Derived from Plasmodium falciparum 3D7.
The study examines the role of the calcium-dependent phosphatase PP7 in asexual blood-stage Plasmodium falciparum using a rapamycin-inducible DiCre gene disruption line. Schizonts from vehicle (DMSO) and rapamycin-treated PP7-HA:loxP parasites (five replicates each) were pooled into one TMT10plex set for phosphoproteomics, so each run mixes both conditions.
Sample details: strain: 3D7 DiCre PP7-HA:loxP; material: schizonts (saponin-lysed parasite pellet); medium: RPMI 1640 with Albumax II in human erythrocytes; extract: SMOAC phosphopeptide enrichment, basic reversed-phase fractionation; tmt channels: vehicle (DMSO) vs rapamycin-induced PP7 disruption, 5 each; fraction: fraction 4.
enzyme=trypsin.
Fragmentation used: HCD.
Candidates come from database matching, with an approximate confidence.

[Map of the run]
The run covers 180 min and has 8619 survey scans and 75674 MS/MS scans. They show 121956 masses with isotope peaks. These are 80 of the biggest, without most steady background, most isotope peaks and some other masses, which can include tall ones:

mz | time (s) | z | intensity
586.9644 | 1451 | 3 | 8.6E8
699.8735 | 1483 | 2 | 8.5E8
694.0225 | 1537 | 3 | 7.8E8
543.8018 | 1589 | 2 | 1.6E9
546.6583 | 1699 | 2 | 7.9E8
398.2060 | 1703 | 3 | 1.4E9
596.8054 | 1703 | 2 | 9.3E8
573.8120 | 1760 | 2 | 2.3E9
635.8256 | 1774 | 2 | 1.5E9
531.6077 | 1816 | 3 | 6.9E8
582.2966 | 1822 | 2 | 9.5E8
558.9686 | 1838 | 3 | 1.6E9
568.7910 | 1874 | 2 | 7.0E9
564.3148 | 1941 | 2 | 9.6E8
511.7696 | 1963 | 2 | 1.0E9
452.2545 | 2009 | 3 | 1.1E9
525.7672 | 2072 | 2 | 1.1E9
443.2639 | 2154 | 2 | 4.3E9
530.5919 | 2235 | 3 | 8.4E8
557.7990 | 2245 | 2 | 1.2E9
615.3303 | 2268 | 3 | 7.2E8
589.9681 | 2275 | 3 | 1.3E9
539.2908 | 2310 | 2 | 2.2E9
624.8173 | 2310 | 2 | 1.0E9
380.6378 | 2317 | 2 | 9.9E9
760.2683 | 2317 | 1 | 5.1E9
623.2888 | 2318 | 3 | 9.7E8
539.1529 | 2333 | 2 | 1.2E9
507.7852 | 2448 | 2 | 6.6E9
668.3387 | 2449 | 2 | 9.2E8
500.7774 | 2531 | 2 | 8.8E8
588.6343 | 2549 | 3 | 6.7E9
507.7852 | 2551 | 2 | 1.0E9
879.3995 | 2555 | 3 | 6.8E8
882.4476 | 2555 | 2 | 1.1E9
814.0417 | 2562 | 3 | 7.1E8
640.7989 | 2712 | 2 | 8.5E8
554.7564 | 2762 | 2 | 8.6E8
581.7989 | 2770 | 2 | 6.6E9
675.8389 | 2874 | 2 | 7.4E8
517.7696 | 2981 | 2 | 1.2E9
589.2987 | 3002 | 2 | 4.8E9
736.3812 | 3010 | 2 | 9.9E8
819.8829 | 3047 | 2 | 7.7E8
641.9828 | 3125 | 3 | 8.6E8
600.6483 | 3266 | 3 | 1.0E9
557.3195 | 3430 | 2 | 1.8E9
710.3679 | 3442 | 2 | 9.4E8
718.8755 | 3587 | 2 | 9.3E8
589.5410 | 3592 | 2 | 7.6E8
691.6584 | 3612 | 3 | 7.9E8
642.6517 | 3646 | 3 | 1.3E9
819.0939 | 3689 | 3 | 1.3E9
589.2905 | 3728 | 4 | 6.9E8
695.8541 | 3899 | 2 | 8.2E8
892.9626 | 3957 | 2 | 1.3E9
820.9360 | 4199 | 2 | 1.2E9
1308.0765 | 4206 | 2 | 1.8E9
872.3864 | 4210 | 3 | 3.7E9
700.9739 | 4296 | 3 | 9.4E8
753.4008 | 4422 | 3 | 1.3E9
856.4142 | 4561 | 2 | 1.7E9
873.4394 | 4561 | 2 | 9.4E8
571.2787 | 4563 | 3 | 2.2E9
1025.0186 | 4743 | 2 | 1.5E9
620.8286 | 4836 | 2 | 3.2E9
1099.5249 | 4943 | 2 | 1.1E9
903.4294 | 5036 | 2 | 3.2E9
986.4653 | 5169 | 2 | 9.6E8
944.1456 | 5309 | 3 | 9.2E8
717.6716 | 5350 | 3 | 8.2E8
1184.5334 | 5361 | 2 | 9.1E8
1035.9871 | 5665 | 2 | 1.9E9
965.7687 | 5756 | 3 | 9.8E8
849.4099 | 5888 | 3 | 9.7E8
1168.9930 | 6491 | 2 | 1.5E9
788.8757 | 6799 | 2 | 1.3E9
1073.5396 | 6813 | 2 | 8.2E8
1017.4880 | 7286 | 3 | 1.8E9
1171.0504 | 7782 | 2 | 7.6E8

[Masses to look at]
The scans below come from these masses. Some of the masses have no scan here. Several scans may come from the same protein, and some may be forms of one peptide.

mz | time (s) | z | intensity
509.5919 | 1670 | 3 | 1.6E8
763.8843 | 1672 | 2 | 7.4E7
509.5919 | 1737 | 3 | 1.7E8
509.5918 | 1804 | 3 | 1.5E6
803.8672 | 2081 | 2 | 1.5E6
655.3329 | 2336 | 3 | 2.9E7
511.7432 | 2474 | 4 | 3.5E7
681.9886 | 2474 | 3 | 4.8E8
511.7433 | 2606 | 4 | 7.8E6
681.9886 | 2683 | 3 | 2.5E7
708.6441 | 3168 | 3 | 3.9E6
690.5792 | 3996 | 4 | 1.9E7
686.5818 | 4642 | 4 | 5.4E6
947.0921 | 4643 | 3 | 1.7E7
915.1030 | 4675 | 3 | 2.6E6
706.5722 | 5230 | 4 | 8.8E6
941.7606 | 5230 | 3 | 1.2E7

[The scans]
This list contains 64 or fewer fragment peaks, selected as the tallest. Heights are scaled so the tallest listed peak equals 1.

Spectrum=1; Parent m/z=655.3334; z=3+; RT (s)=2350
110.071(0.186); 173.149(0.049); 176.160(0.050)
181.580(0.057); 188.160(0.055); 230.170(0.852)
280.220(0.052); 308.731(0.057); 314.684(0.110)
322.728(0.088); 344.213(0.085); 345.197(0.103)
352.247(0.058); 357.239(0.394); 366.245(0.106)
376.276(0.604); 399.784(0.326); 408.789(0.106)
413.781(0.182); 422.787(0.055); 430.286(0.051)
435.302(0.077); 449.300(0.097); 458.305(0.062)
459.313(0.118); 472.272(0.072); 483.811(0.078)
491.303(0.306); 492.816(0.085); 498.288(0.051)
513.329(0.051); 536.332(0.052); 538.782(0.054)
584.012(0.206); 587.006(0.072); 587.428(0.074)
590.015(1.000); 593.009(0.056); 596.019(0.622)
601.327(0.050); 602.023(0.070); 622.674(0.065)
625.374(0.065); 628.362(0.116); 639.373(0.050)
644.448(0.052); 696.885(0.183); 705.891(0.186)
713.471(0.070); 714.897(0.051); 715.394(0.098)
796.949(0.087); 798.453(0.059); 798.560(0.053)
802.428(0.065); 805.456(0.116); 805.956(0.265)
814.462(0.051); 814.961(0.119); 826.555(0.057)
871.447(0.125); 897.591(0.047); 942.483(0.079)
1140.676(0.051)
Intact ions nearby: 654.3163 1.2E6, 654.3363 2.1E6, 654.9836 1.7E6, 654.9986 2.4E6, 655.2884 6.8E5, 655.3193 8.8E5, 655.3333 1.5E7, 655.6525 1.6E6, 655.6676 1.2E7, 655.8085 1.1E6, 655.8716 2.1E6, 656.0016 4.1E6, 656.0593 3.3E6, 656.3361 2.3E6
Identified fragments: 230.170 whole tag | 376.276 y1+ | 357.239 b3-H3PO4++ | 491.303 y2+ | 110.071 Imm-H | 413.781 b4-H3PO4++ | 871.447 y6-H3PO4+ | 628.362 y3+ | 314.684 y3++ | 715.394 y4+ | 449.300 b5-H3PO4++ | 322.728 b2++ | 942.483 y7-H3PO4+ | 587.428 b1+ | 713.471 b3-H3PO4+ | 802.428 y5+ | 622.674 parent-H3PO4+++ | 826.555 b4-H3PO4+ | 644.448 b2+ | 498.288 b5++ | 897.591 b5-H3PO4+
Plausible peptides:
1. [TMT6plex]-K[TMT6plex]GS[Phospho]IAS[Phospho]SSHDK[TMT6plex] 50%
2. [TMT6plex]-K[TMT6plex]GS[Phospho]IASS[Phospho]SHDK[TMT6plex] 40%
3. [TMT6plex]-K[TMT6plex]GS[Phospho]IASSS[Phospho]HDK[TMT6plex] 10%
Source protein: CCAAT-box DNA binding protein subunit B (PF3D7_0618000, C6KT20)

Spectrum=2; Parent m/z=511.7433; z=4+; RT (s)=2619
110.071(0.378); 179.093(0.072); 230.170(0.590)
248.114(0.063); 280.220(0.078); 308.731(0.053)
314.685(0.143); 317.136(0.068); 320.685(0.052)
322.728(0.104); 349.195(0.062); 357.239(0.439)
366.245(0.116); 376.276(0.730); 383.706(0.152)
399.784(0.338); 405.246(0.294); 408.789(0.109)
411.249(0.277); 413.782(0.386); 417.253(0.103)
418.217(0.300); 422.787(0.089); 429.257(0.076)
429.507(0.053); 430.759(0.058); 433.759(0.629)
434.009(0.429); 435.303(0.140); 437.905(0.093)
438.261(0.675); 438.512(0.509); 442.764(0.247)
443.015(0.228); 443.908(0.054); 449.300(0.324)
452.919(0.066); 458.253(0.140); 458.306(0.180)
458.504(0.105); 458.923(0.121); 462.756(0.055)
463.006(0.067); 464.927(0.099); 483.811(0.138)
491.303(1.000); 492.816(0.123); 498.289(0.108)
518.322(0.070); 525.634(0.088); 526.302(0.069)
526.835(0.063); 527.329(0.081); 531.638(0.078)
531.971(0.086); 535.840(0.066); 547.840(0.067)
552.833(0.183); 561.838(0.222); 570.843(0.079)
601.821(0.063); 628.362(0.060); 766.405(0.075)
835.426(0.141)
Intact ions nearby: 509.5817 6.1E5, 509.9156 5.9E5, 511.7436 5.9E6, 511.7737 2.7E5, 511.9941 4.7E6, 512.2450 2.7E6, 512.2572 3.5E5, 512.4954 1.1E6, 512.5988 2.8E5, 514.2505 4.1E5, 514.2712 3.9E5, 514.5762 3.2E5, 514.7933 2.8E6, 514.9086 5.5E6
Identified fragments: 491.303 y2+ | 376.276 y1+ | 230.170 whole tag | 357.239 b3-H3PO4++ | 413.782 b4-H3PO4++ | 110.071 Imm-H | 449.300 b5-H3PO4++ | 314.685 y3++ | 492.816 b6-H3PO4++ | 498.289 b5++ | 322.728 b2++ | 349.195 y4-H3PO4++ | 628.362 y3+
Plausible peptides:
1. [TMT6plex]-K[TMT6plex]GS[Phospho]IASS[Phospho]S[Phospho]HDK[TMT6plex] 85%
2. [TMT6plex]-K[TMT6plex]GS[Phospho]IAS[Phospho]SS[Phospho]HDK[TMT6plex] 5%
3. [TMT6plex]-K[TMT6plex]GSIAS[Phospho]S[Phospho]S[Phospho]HDK[TMT6plex] 5%
Source protein: CCAAT-box DNA binding protein subunit B (PF3D7_0618000, C6KT20)

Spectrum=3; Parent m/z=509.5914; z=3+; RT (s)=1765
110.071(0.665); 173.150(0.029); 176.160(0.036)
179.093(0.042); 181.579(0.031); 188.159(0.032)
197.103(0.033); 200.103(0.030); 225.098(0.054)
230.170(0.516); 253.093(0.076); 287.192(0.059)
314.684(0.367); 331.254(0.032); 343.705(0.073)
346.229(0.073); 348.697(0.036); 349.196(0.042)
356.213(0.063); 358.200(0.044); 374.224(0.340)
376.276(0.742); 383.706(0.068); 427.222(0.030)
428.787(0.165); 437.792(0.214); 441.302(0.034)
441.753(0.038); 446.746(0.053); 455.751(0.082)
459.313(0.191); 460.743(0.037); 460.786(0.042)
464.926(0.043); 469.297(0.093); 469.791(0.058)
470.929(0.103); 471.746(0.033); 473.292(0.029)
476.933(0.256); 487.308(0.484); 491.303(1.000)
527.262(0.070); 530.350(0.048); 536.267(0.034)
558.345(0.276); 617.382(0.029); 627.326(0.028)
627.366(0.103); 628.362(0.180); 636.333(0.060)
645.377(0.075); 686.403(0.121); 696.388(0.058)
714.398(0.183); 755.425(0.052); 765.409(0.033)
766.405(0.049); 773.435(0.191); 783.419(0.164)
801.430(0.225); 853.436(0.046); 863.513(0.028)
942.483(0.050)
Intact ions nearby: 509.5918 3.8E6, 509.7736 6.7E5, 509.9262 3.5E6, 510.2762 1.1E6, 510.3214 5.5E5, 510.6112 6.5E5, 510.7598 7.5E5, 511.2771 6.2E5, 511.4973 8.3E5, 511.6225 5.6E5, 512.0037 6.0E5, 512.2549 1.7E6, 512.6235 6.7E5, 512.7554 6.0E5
Relative to scan 2, this peptide measures about 517.19 Da lighter. Recurring here: that scan's y1+, y2+, y3+ and y3++.
Identified fragments: 491.303 y2+ | 376.276 y1+ | 110.071 Imm-H | 230.170 whole tag | 487.308 b3+ | 314.684 y3++ | 374.224 b2+ | 558.345 b4+ | 476.933 parent-H3PO4+++ | 801.430 b7-H3PO4+ | 459.313 a3+ | 714.398 b6-H3PO4+ | 628.362 y3+ | 627.366 b5-H2O+ | 469.297 b3-H2O+ | 253.093 internal HD | 645.377 b5+ | 346.229 a2+ | 527.262 b9-H3PO4++ | 356.213 b2-H2O+ | 287.192 b1+ | 225.098 internal SH | 942.483 y7-H3PO4+ | 530.350 a4+ | 358.200 y4++ | 349.196 y4-H2O++ | 471.746 y7-H3PO4++ | 197.103 internal SH-CO | 473.292 y2-H2O+ | 617.382 a5+
Plausible peptides:
1. [TMT6plex]-GSIASS[Phospho]SHDK[TMT6plex] 65%
2. [TMT6plex]-GSIASSS[Phospho]HDK[TMT6plex] 15%
3. [TMT6plex]-GSIAS[Phospho]SSHDK[TMT6plex] 15%
Source protein: CCAAT-box DNA binding protein subunit B (PF3D7_0618000, C6KT20)

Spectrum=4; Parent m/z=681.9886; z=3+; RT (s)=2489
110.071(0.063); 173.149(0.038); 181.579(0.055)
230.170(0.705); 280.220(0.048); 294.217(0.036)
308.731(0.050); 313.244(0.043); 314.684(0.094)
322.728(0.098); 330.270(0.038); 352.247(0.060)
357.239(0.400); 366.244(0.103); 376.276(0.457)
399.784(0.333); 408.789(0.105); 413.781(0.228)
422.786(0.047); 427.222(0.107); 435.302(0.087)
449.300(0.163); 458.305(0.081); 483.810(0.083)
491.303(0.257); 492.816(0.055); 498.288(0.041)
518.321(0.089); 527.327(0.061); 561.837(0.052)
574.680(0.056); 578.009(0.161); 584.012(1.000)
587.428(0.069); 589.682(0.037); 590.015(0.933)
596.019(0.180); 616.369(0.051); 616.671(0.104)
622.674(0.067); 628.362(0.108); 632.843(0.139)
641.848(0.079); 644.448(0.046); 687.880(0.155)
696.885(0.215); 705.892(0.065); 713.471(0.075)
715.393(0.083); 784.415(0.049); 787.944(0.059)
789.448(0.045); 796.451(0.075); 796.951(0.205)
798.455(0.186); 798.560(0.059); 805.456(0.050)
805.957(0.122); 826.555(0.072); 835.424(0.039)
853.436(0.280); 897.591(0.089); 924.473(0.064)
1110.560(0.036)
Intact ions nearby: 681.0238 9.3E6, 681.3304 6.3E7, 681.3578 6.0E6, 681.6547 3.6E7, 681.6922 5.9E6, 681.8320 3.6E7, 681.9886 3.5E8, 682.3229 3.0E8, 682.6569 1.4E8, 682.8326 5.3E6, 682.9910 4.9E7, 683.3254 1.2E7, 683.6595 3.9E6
Same neutral mass as scan 2, at another charge, but 2 min earlier. A modification may sit on another residue here, which would move the fragments between the two sites. The peaks in common include scan 2's b2++, b5++, y1+, y2+, y3+ and y3++.
Identified fragments: 230.170 whole tag | 376.276 y1+ | 357.239 b3-H3PO4++ | 491.303 y2+ | 413.781 b4-H3PO4++ | 449.300 b5-H3PO4++ | 628.362 y3+ | 322.728 b2++ | 314.684 y3++ | 897.591 b5-H3PO4+ | 715.393 y4+ | 713.471 b3-H3PO4+ | 826.555 b4-H3PO4+ | 587.428 b1+ | 110.071 Imm-H | 784.415 y5-H3PO4+ | 644.448 b2+ | 498.288 b5++ | 294.217 b1++
Plausible peptides:
1. [TMT6plex]-K[TMT6plex]GS[Phospho]IAS[Phospho]S[Phospho]SHDK[TMT6plex] 90%
Source protein: CCAAT-box DNA binding protein subunit B (PF3D7_0618000, C6KT20)

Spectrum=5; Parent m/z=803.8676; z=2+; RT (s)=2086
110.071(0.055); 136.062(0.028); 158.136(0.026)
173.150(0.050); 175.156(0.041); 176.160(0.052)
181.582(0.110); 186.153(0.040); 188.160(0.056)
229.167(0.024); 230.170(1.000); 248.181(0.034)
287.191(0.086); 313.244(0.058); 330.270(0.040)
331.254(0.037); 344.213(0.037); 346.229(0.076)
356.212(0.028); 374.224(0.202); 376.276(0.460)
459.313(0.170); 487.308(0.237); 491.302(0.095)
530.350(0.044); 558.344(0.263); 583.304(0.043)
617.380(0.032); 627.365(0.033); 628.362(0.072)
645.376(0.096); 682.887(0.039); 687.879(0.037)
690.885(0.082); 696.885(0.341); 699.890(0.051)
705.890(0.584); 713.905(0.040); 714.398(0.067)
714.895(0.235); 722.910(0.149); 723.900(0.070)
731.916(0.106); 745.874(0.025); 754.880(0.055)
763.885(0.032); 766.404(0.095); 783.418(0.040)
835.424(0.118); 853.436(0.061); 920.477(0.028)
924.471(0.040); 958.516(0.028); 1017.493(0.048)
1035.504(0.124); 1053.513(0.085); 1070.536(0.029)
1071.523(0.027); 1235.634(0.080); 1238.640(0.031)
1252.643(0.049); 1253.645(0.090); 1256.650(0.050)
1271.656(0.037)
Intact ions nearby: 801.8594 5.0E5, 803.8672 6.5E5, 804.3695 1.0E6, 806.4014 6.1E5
Against scan 4, this peptide measures about 437.22 Da lighter. Shared peaks include that scan's y1+, y2+ and y3+.
Identified fragments: 230.170 whole tag | 376.276 y1+ | 558.344 b4+ | 487.308 b3+ | 374.224 b2+ | 459.313 a3+ | 645.376 b5+ | 491.302 y2+ | 287.191 b1+ | 346.229 a2+ | 628.362 y3+ | 714.398 b6-H3PO4+ | 754.880 parent-H3PO4++ | 110.071 Imm-H | 530.350 a4+ | 627.365 b5-H2O+ | 617.380 a5+ | 356.212 b2-H2O+
Plausible peptides:
1. [TMT6plex]-GSIASS[Phospho]S[Phospho]HDK[TMT6plex] 95%
Source protein: CCAAT-box DNA binding protein subunit B (PF3D7_0618000, C6KT20)

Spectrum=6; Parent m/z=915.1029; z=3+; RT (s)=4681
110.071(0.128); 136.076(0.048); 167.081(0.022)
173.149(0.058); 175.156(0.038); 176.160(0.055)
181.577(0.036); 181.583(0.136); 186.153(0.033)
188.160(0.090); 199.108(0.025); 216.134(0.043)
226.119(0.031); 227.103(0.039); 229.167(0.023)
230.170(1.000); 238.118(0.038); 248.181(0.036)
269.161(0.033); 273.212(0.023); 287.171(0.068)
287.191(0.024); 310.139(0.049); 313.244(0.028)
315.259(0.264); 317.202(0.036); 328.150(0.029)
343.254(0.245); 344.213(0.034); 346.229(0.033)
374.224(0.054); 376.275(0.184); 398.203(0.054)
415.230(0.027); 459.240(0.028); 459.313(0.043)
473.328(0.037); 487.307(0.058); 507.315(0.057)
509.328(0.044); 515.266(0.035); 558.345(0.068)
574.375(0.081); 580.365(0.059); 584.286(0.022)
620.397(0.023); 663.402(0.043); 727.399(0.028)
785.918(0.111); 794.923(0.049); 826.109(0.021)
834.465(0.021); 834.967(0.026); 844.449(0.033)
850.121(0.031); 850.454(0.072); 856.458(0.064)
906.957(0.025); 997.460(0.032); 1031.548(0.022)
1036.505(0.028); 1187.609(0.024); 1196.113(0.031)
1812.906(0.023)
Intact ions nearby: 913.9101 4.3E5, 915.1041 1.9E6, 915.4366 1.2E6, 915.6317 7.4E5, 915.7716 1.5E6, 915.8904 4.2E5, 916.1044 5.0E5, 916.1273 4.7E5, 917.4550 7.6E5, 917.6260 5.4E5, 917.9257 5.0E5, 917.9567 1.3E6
Identified fragments: 230.170 whole tag | 376.275 y1+ | 110.071 Imm-H | 558.345 b4+ | 487.307 b3+ | 507.315 y2+ | 374.224 b2+ | 136.076 Imm-Y | 459.313 a3+ | 346.229 a2+ | 287.191 b1+ | 620.397 y3+
Plausible peptides:
1. [TMT6plex]-GSIAS[Phospho]S[Phospho]SHDK[TMT6plex]ENEYIMK[TMT6plex] 20%
2. [TMT6plex]-GSIAS[Phospho]SS[Phospho]HDK[TMT6plex]ENEYIMK[TMT6plex] 15%
3. [TMT6plex]-GSIASS[Phospho]S[Phospho]HDK[TMT6plex]ENEYIMK[TMT6plex] 15%
4. [TMT6plex]-GSIASS[Phospho]SHDK[TMT6plex]ENEY[Phospho]IMK[TMT6plex] 15%
5. anything else 35%
Source protein: CCAAT-box DNA binding protein subunit B (PF3D7_0618000, C6KT20), if the peptide is right

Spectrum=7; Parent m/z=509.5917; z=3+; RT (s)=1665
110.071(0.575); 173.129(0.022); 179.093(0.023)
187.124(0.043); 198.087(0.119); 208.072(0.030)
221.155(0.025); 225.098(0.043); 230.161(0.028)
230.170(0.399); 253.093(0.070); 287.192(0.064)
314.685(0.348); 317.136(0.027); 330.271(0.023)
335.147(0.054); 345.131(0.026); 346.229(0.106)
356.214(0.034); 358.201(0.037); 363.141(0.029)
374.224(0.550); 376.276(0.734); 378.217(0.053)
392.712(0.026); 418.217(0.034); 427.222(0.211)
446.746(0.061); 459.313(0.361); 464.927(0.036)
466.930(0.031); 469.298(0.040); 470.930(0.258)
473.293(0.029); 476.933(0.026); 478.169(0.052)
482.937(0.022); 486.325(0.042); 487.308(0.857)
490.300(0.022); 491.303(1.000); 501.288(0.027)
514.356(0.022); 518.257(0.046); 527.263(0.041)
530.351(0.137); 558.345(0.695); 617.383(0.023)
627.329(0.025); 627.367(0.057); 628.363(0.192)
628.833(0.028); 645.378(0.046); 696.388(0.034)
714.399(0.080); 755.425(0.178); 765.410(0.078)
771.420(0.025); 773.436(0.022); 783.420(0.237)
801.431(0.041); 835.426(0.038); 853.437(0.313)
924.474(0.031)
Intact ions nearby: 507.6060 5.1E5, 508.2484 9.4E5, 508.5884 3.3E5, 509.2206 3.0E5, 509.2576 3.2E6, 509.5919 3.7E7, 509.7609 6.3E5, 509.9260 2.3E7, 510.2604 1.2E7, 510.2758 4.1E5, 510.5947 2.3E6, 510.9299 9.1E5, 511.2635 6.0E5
Relative to scan 5, the neutral mass is about 79.97 Da lighter. The peaks in common include scan 5's b1+, b2+, b3+, b4+, b5+, y1+, y2+ and y3+.
Identified fragments: 491.303 y2+ | 487.308 b3+ | 376.276 y1+ | 558.345 b4+ | 110.071 Imm-H | 374.224 b2+ | 230.170 whole tag | 459.313 a3+ | 314.685 y3++ | 628.363 y3+ | 530.351 a4+ | 346.229 a2+ | 714.399 b6-H3PO4+ | 253.093 internal HD | 287.192 b1+ | 627.367 b5-H2O+ | 645.378 b5+ | 225.098 internal SH | 801.431 b7-H3PO4+ | 527.263 b9-H3PO4++ | 469.298 b3-H2O+ | 358.201 y4++ | 356.214 b2-H2O+ | 473.293 y2-H2O+ | 392.712 y5-H3PO4++ | 476.933 parent-H3PO4+++ | 617.383 a5+
Plausible peptides:
1. [TMT6plex]-GSIASS[Phospho]SHDK[TMT6plex] 90%
2. [TMT6plex]-GSIASSS[Phospho]HDK[TMT6plex] 10%
Source protein: CCAAT-box DNA binding protein subunit B (PF3D7_0618000, C6KT20)

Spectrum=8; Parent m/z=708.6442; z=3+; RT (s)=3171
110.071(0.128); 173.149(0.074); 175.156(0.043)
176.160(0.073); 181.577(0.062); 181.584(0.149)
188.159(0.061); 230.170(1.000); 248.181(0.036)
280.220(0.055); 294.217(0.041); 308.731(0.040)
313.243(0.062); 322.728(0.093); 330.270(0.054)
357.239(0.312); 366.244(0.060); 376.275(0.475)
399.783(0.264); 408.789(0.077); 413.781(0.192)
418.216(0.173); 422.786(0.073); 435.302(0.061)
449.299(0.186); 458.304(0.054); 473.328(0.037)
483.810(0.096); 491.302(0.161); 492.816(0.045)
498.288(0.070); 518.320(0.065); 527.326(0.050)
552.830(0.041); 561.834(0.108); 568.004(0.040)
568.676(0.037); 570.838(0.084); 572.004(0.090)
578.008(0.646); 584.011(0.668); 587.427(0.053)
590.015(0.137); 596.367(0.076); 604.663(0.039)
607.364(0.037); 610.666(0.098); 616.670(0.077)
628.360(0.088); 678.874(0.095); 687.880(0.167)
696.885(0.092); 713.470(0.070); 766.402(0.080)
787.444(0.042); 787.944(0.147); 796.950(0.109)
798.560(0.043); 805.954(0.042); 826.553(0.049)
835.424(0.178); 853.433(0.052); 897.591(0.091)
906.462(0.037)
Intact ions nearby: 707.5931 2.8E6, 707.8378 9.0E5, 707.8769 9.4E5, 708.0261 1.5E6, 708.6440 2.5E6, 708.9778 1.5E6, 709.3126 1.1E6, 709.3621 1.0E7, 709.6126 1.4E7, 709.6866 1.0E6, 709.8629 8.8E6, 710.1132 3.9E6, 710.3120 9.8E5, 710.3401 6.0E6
Relative to scan 2, the neutral mass is about 79.97 Da heavier. The peaks in common include scan 2's b2++, b5++, y1+, y2+ and y3+.
Identified fragments: 230.170 whole tag | 376.275 y1+ | 357.239 b3-H3PO4++ | 413.781 b4-H3PO4++ | 449.299 b5-H3PO4++ | 491.302 y2+ | 110.071 Imm-H | 322.728 b2++ | 897.591 b5-H3PO4+ | 628.360 y3+ | 713.470 b3-H3PO4+ | 498.288 b5++ | 587.427 b1+ | 826.553 b4-H3PO4+ | 294.217 b1++
Plausible peptides:
1. [TMT6plex]-K[TMT6plex]GS[Phospho]IAS[Phospho]S[Phospho]S[Phospho]HDK[TMT6plex] 98%
Source protein: CCAAT-box DNA binding protein subunit B (PF3D7_0618000, C6KT20)

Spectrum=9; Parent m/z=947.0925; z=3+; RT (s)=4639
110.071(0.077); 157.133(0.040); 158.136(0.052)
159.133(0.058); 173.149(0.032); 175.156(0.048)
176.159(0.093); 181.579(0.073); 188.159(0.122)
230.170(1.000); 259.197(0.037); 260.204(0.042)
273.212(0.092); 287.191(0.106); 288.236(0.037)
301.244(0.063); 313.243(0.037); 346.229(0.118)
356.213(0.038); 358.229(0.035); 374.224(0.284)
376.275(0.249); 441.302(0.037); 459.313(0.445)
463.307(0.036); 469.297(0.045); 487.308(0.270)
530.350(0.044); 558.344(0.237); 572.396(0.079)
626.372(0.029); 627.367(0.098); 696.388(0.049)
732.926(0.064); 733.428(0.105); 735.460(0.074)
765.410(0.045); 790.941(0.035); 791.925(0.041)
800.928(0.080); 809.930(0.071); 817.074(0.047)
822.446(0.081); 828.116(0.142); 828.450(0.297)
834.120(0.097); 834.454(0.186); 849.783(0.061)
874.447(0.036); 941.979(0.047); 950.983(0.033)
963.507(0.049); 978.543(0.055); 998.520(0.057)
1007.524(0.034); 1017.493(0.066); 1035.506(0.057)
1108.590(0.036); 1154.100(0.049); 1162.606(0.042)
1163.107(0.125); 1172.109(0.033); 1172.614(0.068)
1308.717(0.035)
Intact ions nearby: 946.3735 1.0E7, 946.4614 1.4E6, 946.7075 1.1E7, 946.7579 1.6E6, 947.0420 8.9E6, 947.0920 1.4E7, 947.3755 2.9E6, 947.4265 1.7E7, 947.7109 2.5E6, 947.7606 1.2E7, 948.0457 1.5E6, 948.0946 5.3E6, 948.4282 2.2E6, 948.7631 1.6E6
Identified fragments: 230.170 whole tag | 459.313 a3+ | 374.224 b2+ | 487.308 b3+ | 376.275 y1+ | 558.344 b4+ | 346.229 a2+ | 287.191 b1+ | 627.367 b5-H3PO4+ | 822.446 y9++ | 572.396 y3-CH4SO+ | 110.071 Imm-H | 735.460 y4-CH4SO+ | 978.543 y6-CH4SO+ | 469.297 b3-H2O+ | 530.350 a4+ | 356.213 b2-H2O+ | 259.197 a1+
Plausible peptides:
1. [TMT6plex]-GSIAS[Phospho]S[Phospho]S[Phospho]HDK[TMT6plex]ENEYIM[Oxidation]K[TMT6plex] 30%
2. [TMT6plex]-GSIAS[Phospho]S[Phospho]SHDK[TMT6plex]ENEY[Phospho]IM[Oxidation]K[TMT6plex] 20%
3. [TMT6plex]-GSIAS[Phospho]SS[Phospho]HDK[TMT6plex]ENEY[Phospho]IM[Oxidation]K[TMT6plex] 20%
4. [TMT6plex]-GSIASS[Phospho]S[Phospho]HDK[TMT6plex]ENEY[Phospho]IM[Oxidation]K[TMT6plex] 10%
5. anything else 20%
Source protein: CCAAT-box DNA binding protein subunit B (PF3D7_0618000, C6KT20)

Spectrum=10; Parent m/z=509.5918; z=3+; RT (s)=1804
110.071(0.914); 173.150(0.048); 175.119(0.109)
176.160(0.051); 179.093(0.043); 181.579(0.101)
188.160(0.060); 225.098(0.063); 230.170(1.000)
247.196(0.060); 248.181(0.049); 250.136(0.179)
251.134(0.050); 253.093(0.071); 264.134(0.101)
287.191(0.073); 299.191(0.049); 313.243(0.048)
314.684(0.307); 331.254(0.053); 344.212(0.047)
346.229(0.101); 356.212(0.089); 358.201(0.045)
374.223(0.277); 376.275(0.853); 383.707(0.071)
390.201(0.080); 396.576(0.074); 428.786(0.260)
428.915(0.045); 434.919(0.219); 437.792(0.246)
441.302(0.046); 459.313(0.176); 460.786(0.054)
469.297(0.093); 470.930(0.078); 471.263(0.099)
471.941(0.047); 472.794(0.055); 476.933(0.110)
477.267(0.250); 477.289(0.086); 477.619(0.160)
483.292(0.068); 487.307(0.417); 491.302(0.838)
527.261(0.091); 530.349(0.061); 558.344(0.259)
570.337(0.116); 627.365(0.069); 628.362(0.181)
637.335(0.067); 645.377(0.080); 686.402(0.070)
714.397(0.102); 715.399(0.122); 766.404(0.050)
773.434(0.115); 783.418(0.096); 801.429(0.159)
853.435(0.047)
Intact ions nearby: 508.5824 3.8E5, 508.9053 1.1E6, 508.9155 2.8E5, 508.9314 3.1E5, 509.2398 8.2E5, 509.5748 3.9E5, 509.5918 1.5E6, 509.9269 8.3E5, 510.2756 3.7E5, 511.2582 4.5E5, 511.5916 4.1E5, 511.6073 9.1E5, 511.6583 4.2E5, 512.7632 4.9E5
The same precursor as scan 7, but 2 min later. The peaks in common include that scan's b3+, b4+, b5+, y1+, y2+, y3+, y3++ and y4++.
Identified fragments: 230.170 whole tag | 110.071 Imm-H | 376.275 y1+ | 491.302 y2+ | 487.307 b3+ | 314.684 y3++ | 374.223 b2+ | 558.344 b4+ | 628.362 y3+ | 459.313 a3+ | 801.429 b7-H3PO4+ | 715.399 y4+ | 476.933 parent-H3PO4+++ | 714.397 b6-H3PO4+ | 346.229 a2+ | 469.297 b3-H2O+ | 527.261 b9-H3PO4++ | 356.212 b2-H2O+ | 645.377 b5+ | 287.191 b1+ | 253.093 internal HD | 627.365 b5-H2O+ | 225.098 internal SH | 530.349 a4+ | 358.201 y4++
Plausible peptides:
1. [TMT6plex]-GSIASS[Phospho]SHDK[TMT6plex] 80%
2. [TMT6plex]-GSIAS[Phospho]SSHDK[TMT6plex] 15%
Source protein: CCAAT-box DNA binding protein subunit B (PF3D7_0618000, C6KT20)

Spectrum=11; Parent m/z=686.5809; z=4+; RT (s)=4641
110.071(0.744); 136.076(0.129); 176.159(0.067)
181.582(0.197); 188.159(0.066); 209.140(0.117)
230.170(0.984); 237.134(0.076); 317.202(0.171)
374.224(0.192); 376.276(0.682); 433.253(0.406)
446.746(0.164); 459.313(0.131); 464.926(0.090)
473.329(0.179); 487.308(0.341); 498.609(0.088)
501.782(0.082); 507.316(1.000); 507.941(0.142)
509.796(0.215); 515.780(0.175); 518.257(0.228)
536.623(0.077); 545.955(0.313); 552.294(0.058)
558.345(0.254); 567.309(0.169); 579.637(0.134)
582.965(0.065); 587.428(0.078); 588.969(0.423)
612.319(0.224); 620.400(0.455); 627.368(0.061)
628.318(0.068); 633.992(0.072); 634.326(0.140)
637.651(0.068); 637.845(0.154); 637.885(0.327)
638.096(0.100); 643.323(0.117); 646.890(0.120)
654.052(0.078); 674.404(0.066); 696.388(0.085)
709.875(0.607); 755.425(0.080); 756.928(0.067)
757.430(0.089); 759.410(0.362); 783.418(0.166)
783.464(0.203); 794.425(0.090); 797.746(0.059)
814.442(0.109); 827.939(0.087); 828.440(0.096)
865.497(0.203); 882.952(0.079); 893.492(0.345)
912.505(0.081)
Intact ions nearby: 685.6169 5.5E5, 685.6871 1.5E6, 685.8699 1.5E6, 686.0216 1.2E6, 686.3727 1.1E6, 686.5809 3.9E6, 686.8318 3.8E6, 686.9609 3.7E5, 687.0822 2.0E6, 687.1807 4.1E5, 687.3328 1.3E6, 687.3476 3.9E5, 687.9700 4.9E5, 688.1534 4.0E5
Identified fragments: 507.316 y2+ | 230.170 whole tag | 110.071 Imm-H | 376.276 y1+ | 620.400 y3+ | 487.308 b3+ | 558.345 b4+ | 783.464 y4+ | 374.224 b2+ | 459.313 a3+ | 136.076 Imm-Y | 814.442 y9++ | 757.430 y8++ iso1 | 912.505 y5+ | 756.928 y8++ | 627.368 b5-H3PO4+
Plausible peptides:
1. [TMT6plex]-GSIAS[Phospho]SS[Phospho]HDK[TMT6plex]ENEYIMK[TMT6plex] 40%
2. [TMT6plex]-GSIAS[Phospho]S[Phospho]SHDK[TMT6plex]ENEYIMK[TMT6plex] 35%
3. [TMT6plex]-GSIASS[Phospho]S[Phospho]HDK[TMT6plex]ENEYIMK[TMT6plex] 20%
Source protein: CCAAT-box DNA binding protein subunit B (PF3D7_0618000, C6KT20)

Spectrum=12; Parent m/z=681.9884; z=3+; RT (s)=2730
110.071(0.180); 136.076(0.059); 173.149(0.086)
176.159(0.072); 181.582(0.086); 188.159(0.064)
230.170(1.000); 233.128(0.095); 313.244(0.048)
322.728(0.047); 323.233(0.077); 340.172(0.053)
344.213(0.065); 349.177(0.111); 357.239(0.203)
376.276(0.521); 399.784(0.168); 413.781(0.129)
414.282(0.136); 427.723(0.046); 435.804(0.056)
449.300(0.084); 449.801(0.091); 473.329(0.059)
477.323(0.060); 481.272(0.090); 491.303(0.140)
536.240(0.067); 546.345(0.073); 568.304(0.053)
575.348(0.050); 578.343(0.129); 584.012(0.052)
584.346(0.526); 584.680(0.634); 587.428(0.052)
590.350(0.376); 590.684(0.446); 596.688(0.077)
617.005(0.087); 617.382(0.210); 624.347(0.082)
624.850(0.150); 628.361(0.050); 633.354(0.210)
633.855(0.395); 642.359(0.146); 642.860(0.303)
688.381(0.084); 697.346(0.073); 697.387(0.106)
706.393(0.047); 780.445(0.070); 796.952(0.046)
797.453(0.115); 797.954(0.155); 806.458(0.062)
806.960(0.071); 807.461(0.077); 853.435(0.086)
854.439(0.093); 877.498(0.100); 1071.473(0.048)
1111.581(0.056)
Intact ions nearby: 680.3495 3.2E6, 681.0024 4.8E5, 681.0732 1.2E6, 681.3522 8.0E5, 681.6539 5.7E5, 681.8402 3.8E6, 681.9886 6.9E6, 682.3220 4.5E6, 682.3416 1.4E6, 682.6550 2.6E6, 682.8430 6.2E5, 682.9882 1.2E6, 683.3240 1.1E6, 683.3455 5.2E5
The same precursor as scan 4, but 4 min later. A modification may sit on another residue here, which would move the fragments between the two sites. Recurring here: scan 4's b1+, b2++, y1+, y2+ and y3+.
Identified fragments: 230.170 whole tag | 376.276 y1+ | 357.239 b3-H3PO4++ | 110.071 Imm-H | 491.303 y2+ | 414.282 b4-H3PO4++ iso1 | 413.781 b4-H3PO4++ | 697.387 y4-H3PO4+ | 449.801 b5-H3PO4++ iso1 | 449.300 b5-H3PO4++ | 587.428 b1+ | 628.361 y3+ | 322.728 b2++
Plausible peptides:
1. [TMT6plex]-K[TMT6plex]GS[Phospho]IASS[Phospho]S[Phospho]HDK[TMT6plex] 75%
2. [TMT6plex]-K[TMT6plex]GS[Phospho]IAS[Phospho]SS[Phospho]HDK[TMT6plex] 15%
3. [TMT6plex]-K[TMT6plex]GS[Phospho]IAS[Phospho]S[Phospho]SHDK[TMT6plex] 5%
Source protein: CCAAT-box DNA binding protein subunit B (PF3D7_0618000, C6KT20)

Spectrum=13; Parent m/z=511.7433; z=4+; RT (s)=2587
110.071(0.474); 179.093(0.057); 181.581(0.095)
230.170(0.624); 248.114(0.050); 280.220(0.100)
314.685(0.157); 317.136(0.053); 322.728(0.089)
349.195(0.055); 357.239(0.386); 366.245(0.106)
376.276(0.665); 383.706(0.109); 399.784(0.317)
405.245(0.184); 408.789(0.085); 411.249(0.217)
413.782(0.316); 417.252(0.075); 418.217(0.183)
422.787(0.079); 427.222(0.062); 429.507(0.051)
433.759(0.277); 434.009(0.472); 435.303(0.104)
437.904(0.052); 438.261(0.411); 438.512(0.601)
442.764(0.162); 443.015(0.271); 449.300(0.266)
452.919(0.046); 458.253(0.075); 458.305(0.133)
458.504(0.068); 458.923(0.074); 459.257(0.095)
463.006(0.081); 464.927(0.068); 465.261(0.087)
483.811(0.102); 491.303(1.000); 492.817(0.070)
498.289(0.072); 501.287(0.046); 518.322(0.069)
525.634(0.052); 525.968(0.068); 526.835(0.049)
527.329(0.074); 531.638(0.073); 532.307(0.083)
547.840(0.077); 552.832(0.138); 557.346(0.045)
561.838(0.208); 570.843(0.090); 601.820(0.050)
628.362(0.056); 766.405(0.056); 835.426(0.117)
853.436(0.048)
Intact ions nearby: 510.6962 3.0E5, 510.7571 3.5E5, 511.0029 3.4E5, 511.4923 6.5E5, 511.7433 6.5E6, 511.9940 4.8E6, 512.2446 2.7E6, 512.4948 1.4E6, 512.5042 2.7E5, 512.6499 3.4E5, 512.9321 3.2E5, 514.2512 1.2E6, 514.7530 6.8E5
Same precursor as scan 2. Shared peaks include that scan's b2++, b5++, y1+, y2+, y3+ and y3++.
Identified fragments: 491.303 y2+ | 376.276 y1+ | 230.170 whole tag | 110.071 Imm-H | 357.239 b3-H3PO4++ | 413.782 b4-H3PO4++ | 449.300 b5-H3PO4++ | 314.685 y3++ | 322.728 b2++ | 498.289 b5++ | 492.817 b6-H3PO4++ | 628.362 y3+ | 349.195 y4-H3PO4++
Plausible peptides:
1. [TMT6plex]-K[TMT6plex]GS[Phospho]IASS[Phospho]S[Phospho]HDK[TMT6plex] 85%
2. [TMT6plex]-K[TMT6plex]GS[Phospho]IAS[Phospho]SS[Phospho]HDK[TMT6plex] 5%
Source protein: CCAAT-box DNA binding protein subunit B (PF3D7_0618000, C6KT20)

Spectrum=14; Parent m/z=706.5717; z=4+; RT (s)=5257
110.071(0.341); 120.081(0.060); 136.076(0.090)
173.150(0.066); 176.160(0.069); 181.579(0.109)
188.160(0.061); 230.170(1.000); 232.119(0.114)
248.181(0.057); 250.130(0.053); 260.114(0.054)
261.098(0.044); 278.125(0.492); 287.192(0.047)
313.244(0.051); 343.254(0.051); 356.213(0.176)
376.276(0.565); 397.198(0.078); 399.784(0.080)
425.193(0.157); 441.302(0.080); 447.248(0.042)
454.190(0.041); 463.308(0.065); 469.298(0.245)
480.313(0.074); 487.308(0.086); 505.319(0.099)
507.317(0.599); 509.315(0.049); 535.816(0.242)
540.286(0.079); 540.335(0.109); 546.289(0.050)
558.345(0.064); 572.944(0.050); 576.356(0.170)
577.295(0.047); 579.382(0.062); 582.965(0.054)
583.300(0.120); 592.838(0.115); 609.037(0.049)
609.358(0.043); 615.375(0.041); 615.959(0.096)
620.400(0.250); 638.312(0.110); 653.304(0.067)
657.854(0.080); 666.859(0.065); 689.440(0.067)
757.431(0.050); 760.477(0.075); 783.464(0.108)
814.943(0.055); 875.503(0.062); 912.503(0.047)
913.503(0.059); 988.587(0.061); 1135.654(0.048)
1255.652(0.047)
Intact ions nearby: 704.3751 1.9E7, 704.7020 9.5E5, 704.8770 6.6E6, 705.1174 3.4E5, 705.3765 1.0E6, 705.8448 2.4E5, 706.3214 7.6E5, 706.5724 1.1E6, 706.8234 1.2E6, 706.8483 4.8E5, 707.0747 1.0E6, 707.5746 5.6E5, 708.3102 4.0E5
Identified fragments: 230.170 whole tag | 507.317 y2+ | 376.276 y1+ | 110.071 Imm-H | 620.400 y3+ | 469.298 b3-H3PO4+ | 356.213 b2-H3PO4+ | 638.312 b4+ | 540.335 b4-H3PO4+ | 783.464 y4+ | 136.076 Imm-Y | 912.503 y5+ | 287.192 b1+ | 454.190 b2+
Plausible peptides:
1. [TMT6plex]-GS[Phospho]IASS[Phospho]S[Phospho]HDK[TMT6plex]ENEYIMK[TMT6plex] 35%
2. [TMT6plex]-GS[Phospho]IAS[Phospho]S[Phospho]SHDK[TMT6plex]ENEYIMK[TMT6plex] 35%
3. [TMT6plex]-GS[Phospho]IAS[Phospho]SS[Phospho]HDK[TMT6plex]ENEYIMK[TMT6plex] 30%
Source protein: CCAAT-box DNA binding protein subunit B (PF3D7_0618000, C6KT20)

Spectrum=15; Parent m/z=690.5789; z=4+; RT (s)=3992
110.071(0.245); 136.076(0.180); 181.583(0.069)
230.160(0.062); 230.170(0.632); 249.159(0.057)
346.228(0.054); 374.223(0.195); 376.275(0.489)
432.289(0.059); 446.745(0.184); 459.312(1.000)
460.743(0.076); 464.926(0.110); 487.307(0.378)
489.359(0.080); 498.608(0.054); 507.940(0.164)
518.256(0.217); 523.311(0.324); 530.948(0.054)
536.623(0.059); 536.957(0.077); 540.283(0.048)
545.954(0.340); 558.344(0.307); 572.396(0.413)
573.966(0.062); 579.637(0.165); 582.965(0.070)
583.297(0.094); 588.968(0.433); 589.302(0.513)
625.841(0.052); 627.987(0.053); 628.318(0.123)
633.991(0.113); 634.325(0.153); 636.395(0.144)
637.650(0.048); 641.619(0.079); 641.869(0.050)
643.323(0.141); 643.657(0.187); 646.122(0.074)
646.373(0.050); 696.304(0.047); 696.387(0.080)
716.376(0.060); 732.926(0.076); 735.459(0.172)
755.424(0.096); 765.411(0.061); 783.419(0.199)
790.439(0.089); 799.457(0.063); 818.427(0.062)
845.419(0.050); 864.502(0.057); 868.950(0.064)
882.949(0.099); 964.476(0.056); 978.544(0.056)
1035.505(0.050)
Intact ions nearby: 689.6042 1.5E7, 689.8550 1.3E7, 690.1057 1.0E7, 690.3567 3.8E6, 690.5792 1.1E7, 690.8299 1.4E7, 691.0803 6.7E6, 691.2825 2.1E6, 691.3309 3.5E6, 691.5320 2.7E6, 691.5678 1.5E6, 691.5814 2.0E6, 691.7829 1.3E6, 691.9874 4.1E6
Identified fragments: 459.312 a3+ | 230.170 whole tag | 376.275 y1+ | 572.396 y3-CH4SO+ | 487.307 b3+ | 523.311 y2+ | 558.344 b4+ | 110.071 Imm-H | 374.223 b2+ | 136.076 Imm-Y | 735.459 y4-CH4SO+ | 636.395 y3+ | 799.457 y4+ | 716.376 internal DK[TMT6plex]EN | 864.502 y5-CH4SO+ | 978.544 y6-CH4SO+ | 346.228 a2+
Plausible peptides:
1. [TMT6plex]-GSIASS[Phospho]S[Phospho]HDK[TMT6plex]ENEYIM[Oxidation]K[TMT6plex] 35%
2. [TMT6plex]-GSIAS[Phospho]SS[Phospho]HDK[TMT6plex]ENEYIM[Oxidation]K[TMT6plex] 25%
3. [TMT6plex]-GSIAS[Phospho]S[Phospho]SHDK[TMT6plex]ENEYIM[Oxidation]K[TMT6plex] 25%
Source protein: CCAAT-box DNA binding protein subunit B (PF3D7_0618000, C6KT20)

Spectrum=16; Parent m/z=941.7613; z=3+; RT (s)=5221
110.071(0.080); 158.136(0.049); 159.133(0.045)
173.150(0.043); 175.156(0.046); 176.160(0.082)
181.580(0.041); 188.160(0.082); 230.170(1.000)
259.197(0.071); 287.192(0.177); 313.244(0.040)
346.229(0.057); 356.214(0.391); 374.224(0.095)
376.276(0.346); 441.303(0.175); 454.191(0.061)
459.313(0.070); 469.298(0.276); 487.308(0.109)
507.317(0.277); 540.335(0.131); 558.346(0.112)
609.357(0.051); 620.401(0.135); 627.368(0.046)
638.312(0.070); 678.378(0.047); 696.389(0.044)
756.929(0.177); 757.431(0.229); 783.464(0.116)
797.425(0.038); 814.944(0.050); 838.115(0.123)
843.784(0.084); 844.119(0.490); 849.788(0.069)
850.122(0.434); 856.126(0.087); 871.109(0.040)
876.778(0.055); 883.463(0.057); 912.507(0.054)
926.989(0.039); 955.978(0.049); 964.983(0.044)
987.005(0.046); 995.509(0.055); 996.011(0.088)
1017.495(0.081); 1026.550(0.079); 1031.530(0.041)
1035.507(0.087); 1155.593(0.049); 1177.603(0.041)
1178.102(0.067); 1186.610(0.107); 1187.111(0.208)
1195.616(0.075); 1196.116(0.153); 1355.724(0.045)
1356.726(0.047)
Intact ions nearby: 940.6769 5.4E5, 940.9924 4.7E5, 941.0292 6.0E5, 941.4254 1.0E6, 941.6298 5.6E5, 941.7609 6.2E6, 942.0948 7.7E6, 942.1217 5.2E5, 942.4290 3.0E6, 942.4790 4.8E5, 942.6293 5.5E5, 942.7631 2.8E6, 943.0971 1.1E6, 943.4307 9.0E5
Identified fragments: 230.170 whole tag | 356.214 b2-H3PO4+ | 376.276 y1+ | 507.317 y2+ | 469.298 b3-H3PO4+ | 757.431 y8++ iso1 | 287.192 b1+ | 756.929 y8++ | 620.401 y3+ | 540.335 b4-H3PO4+ | 783.464 y4+ | 110.071 Imm-H | 1026.550 y6+ | 259.197 a1+ | 638.312 b4+ | 454.191 b2+ | 912.507 y5+ | 1155.593 y7+ | 627.368 b5-H3PO4+
Plausible peptides:
1. [TMT6plex]-GS[Phospho]IASS[Phospho]S[Phospho]HDK[TMT6plex]ENEYIMK[TMT6plex] 90%
Source protein: CCAAT-box DNA binding protein subunit B (PF3D7_0618000, C6KT20)

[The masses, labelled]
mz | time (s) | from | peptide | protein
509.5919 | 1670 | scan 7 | [TMT6plex]-GSIASS[Phospho]SHDK[TMT6plex] (site uncertain) | CCAAT-box DNA binding protein subunit B (C6KT20)
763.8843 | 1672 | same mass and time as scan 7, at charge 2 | [TMT6plex]-GSIASS[Phospho]SHDK[TMT6plex] (site uncertain) | CCAAT-box DNA binding protein subunit B (C6KT20)
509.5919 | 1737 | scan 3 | [TMT6plex]-GSIASS[Phospho]SHDK[TMT6plex] (site uncertain) | CCAAT-box DNA binding protein subunit B (C6KT20)
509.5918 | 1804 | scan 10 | [TMT6plex]-GSIASS[Phospho]SHDK[TMT6plex] (site uncertain) | CCAAT-box DNA binding protein subunit B (C6KT20)
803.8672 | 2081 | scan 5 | [TMT6plex]-GSIASS[Phospho]S[Phospho]HDK[TMT6plex] | CCAAT-box DNA binding protein subunit B (C6KT20)
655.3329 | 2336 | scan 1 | [TMT6plex]-K[TMT6plex]GS[Phospho]IAS[Phospho]SSHDK[TMT6plex] (site uncertain) | CCAAT-box DNA binding protein subunit B (C6KT20)
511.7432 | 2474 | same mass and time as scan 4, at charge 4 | [TMT6plex]-K[TMT6plex]GS[Phospho]IAS[Phospho]S[Phospho]SHDK[TMT6plex] | CCAAT-box DNA binding protein subunit B (C6KT20)
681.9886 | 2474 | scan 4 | [TMT6plex]-K[TMT6plex]GS[Phospho]IAS[Phospho]S[Phospho]SHDK[TMT6plex] | CCAAT-box DNA binding protein subunit B (C6KT20)
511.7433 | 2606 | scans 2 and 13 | [TMT6plex]-K[TMT6plex]GS[Phospho]IASS[Phospho]S[Phospho]HDK[TMT6plex] (site uncertain) | CCAAT-box DNA binding protein subunit B (C6KT20)
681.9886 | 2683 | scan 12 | [TMT6plex]-K[TMT6plex]GS[Phospho]IASS[Phospho]S[Phospho]HDK[TMT6plex] (site uncertain) | CCAAT-box DNA binding protein subunit B (C6KT20)
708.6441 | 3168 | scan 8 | [TMT6plex]-K[TMT6plex]GS[Phospho]IAS[Phospho]S[Phospho]S[Phospho]HDK[TMT6plex] | CCAAT-box DNA binding protein subunit B (C6KT20)
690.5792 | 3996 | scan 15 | [TMT6plex]-GSIASS[Phospho]S[Phospho]HDK[TMT6plex]ENEYIM[Oxidation]K[TMT6plex] (site uncertain) | CCAAT-box DNA binding protein subunit B (C6KT20)
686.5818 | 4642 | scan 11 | [TMT6plex]-GSIAS[Phospho]SS[Phospho]HDK[TMT6plex]ENEYIMK[TMT6plex] (site uncertain) | CCAAT-box DNA binding protein subunit B (C6KT20)
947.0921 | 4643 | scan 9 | [TMT6plex]-GSIAS[Phospho]S[Phospho]S[Phospho]HDK[TMT6plex]ENEYIM[Oxidation]K[TMT6plex] (site uncertain) | CCAAT-box DNA binding protein subunit B (C6KT20)
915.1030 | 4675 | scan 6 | [TMT6plex]-GSIAS[Phospho]S[Phospho]SHDK[TMT6plex]ENEYIMK[TMT6plex] (only a guess) | CCAAT-box DNA binding protein subunit B (C6KT20), if the peptide is right
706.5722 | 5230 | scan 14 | [TMT6plex]-GS[Phospho]IASS[Phospho]S[Phospho]HDK[TMT6plex]ENEYIMK[TMT6plex] (site uncertain) | CCAAT-box DNA binding protein subunit B (C6KT20)
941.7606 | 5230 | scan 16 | [TMT6plex]-GS[Phospho]IASS[Phospho]S[Phospho]HDK[TMT6plex]ENEYIMK[TMT6plex] | CCAAT-box DNA binding protein subunit B (C6KT20)

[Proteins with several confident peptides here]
- Scans 1, 2, 3, 4, 5, 7, 8, 9, 10, 11, 12, 13, 14, 15 and 16: 3 peptides of CCAAT-box DNA binding protein subunit B (PF3D7_0618000, C6KT20). These scans cover residues 293-310 of its 795 residues. Scan 6 may belong here too.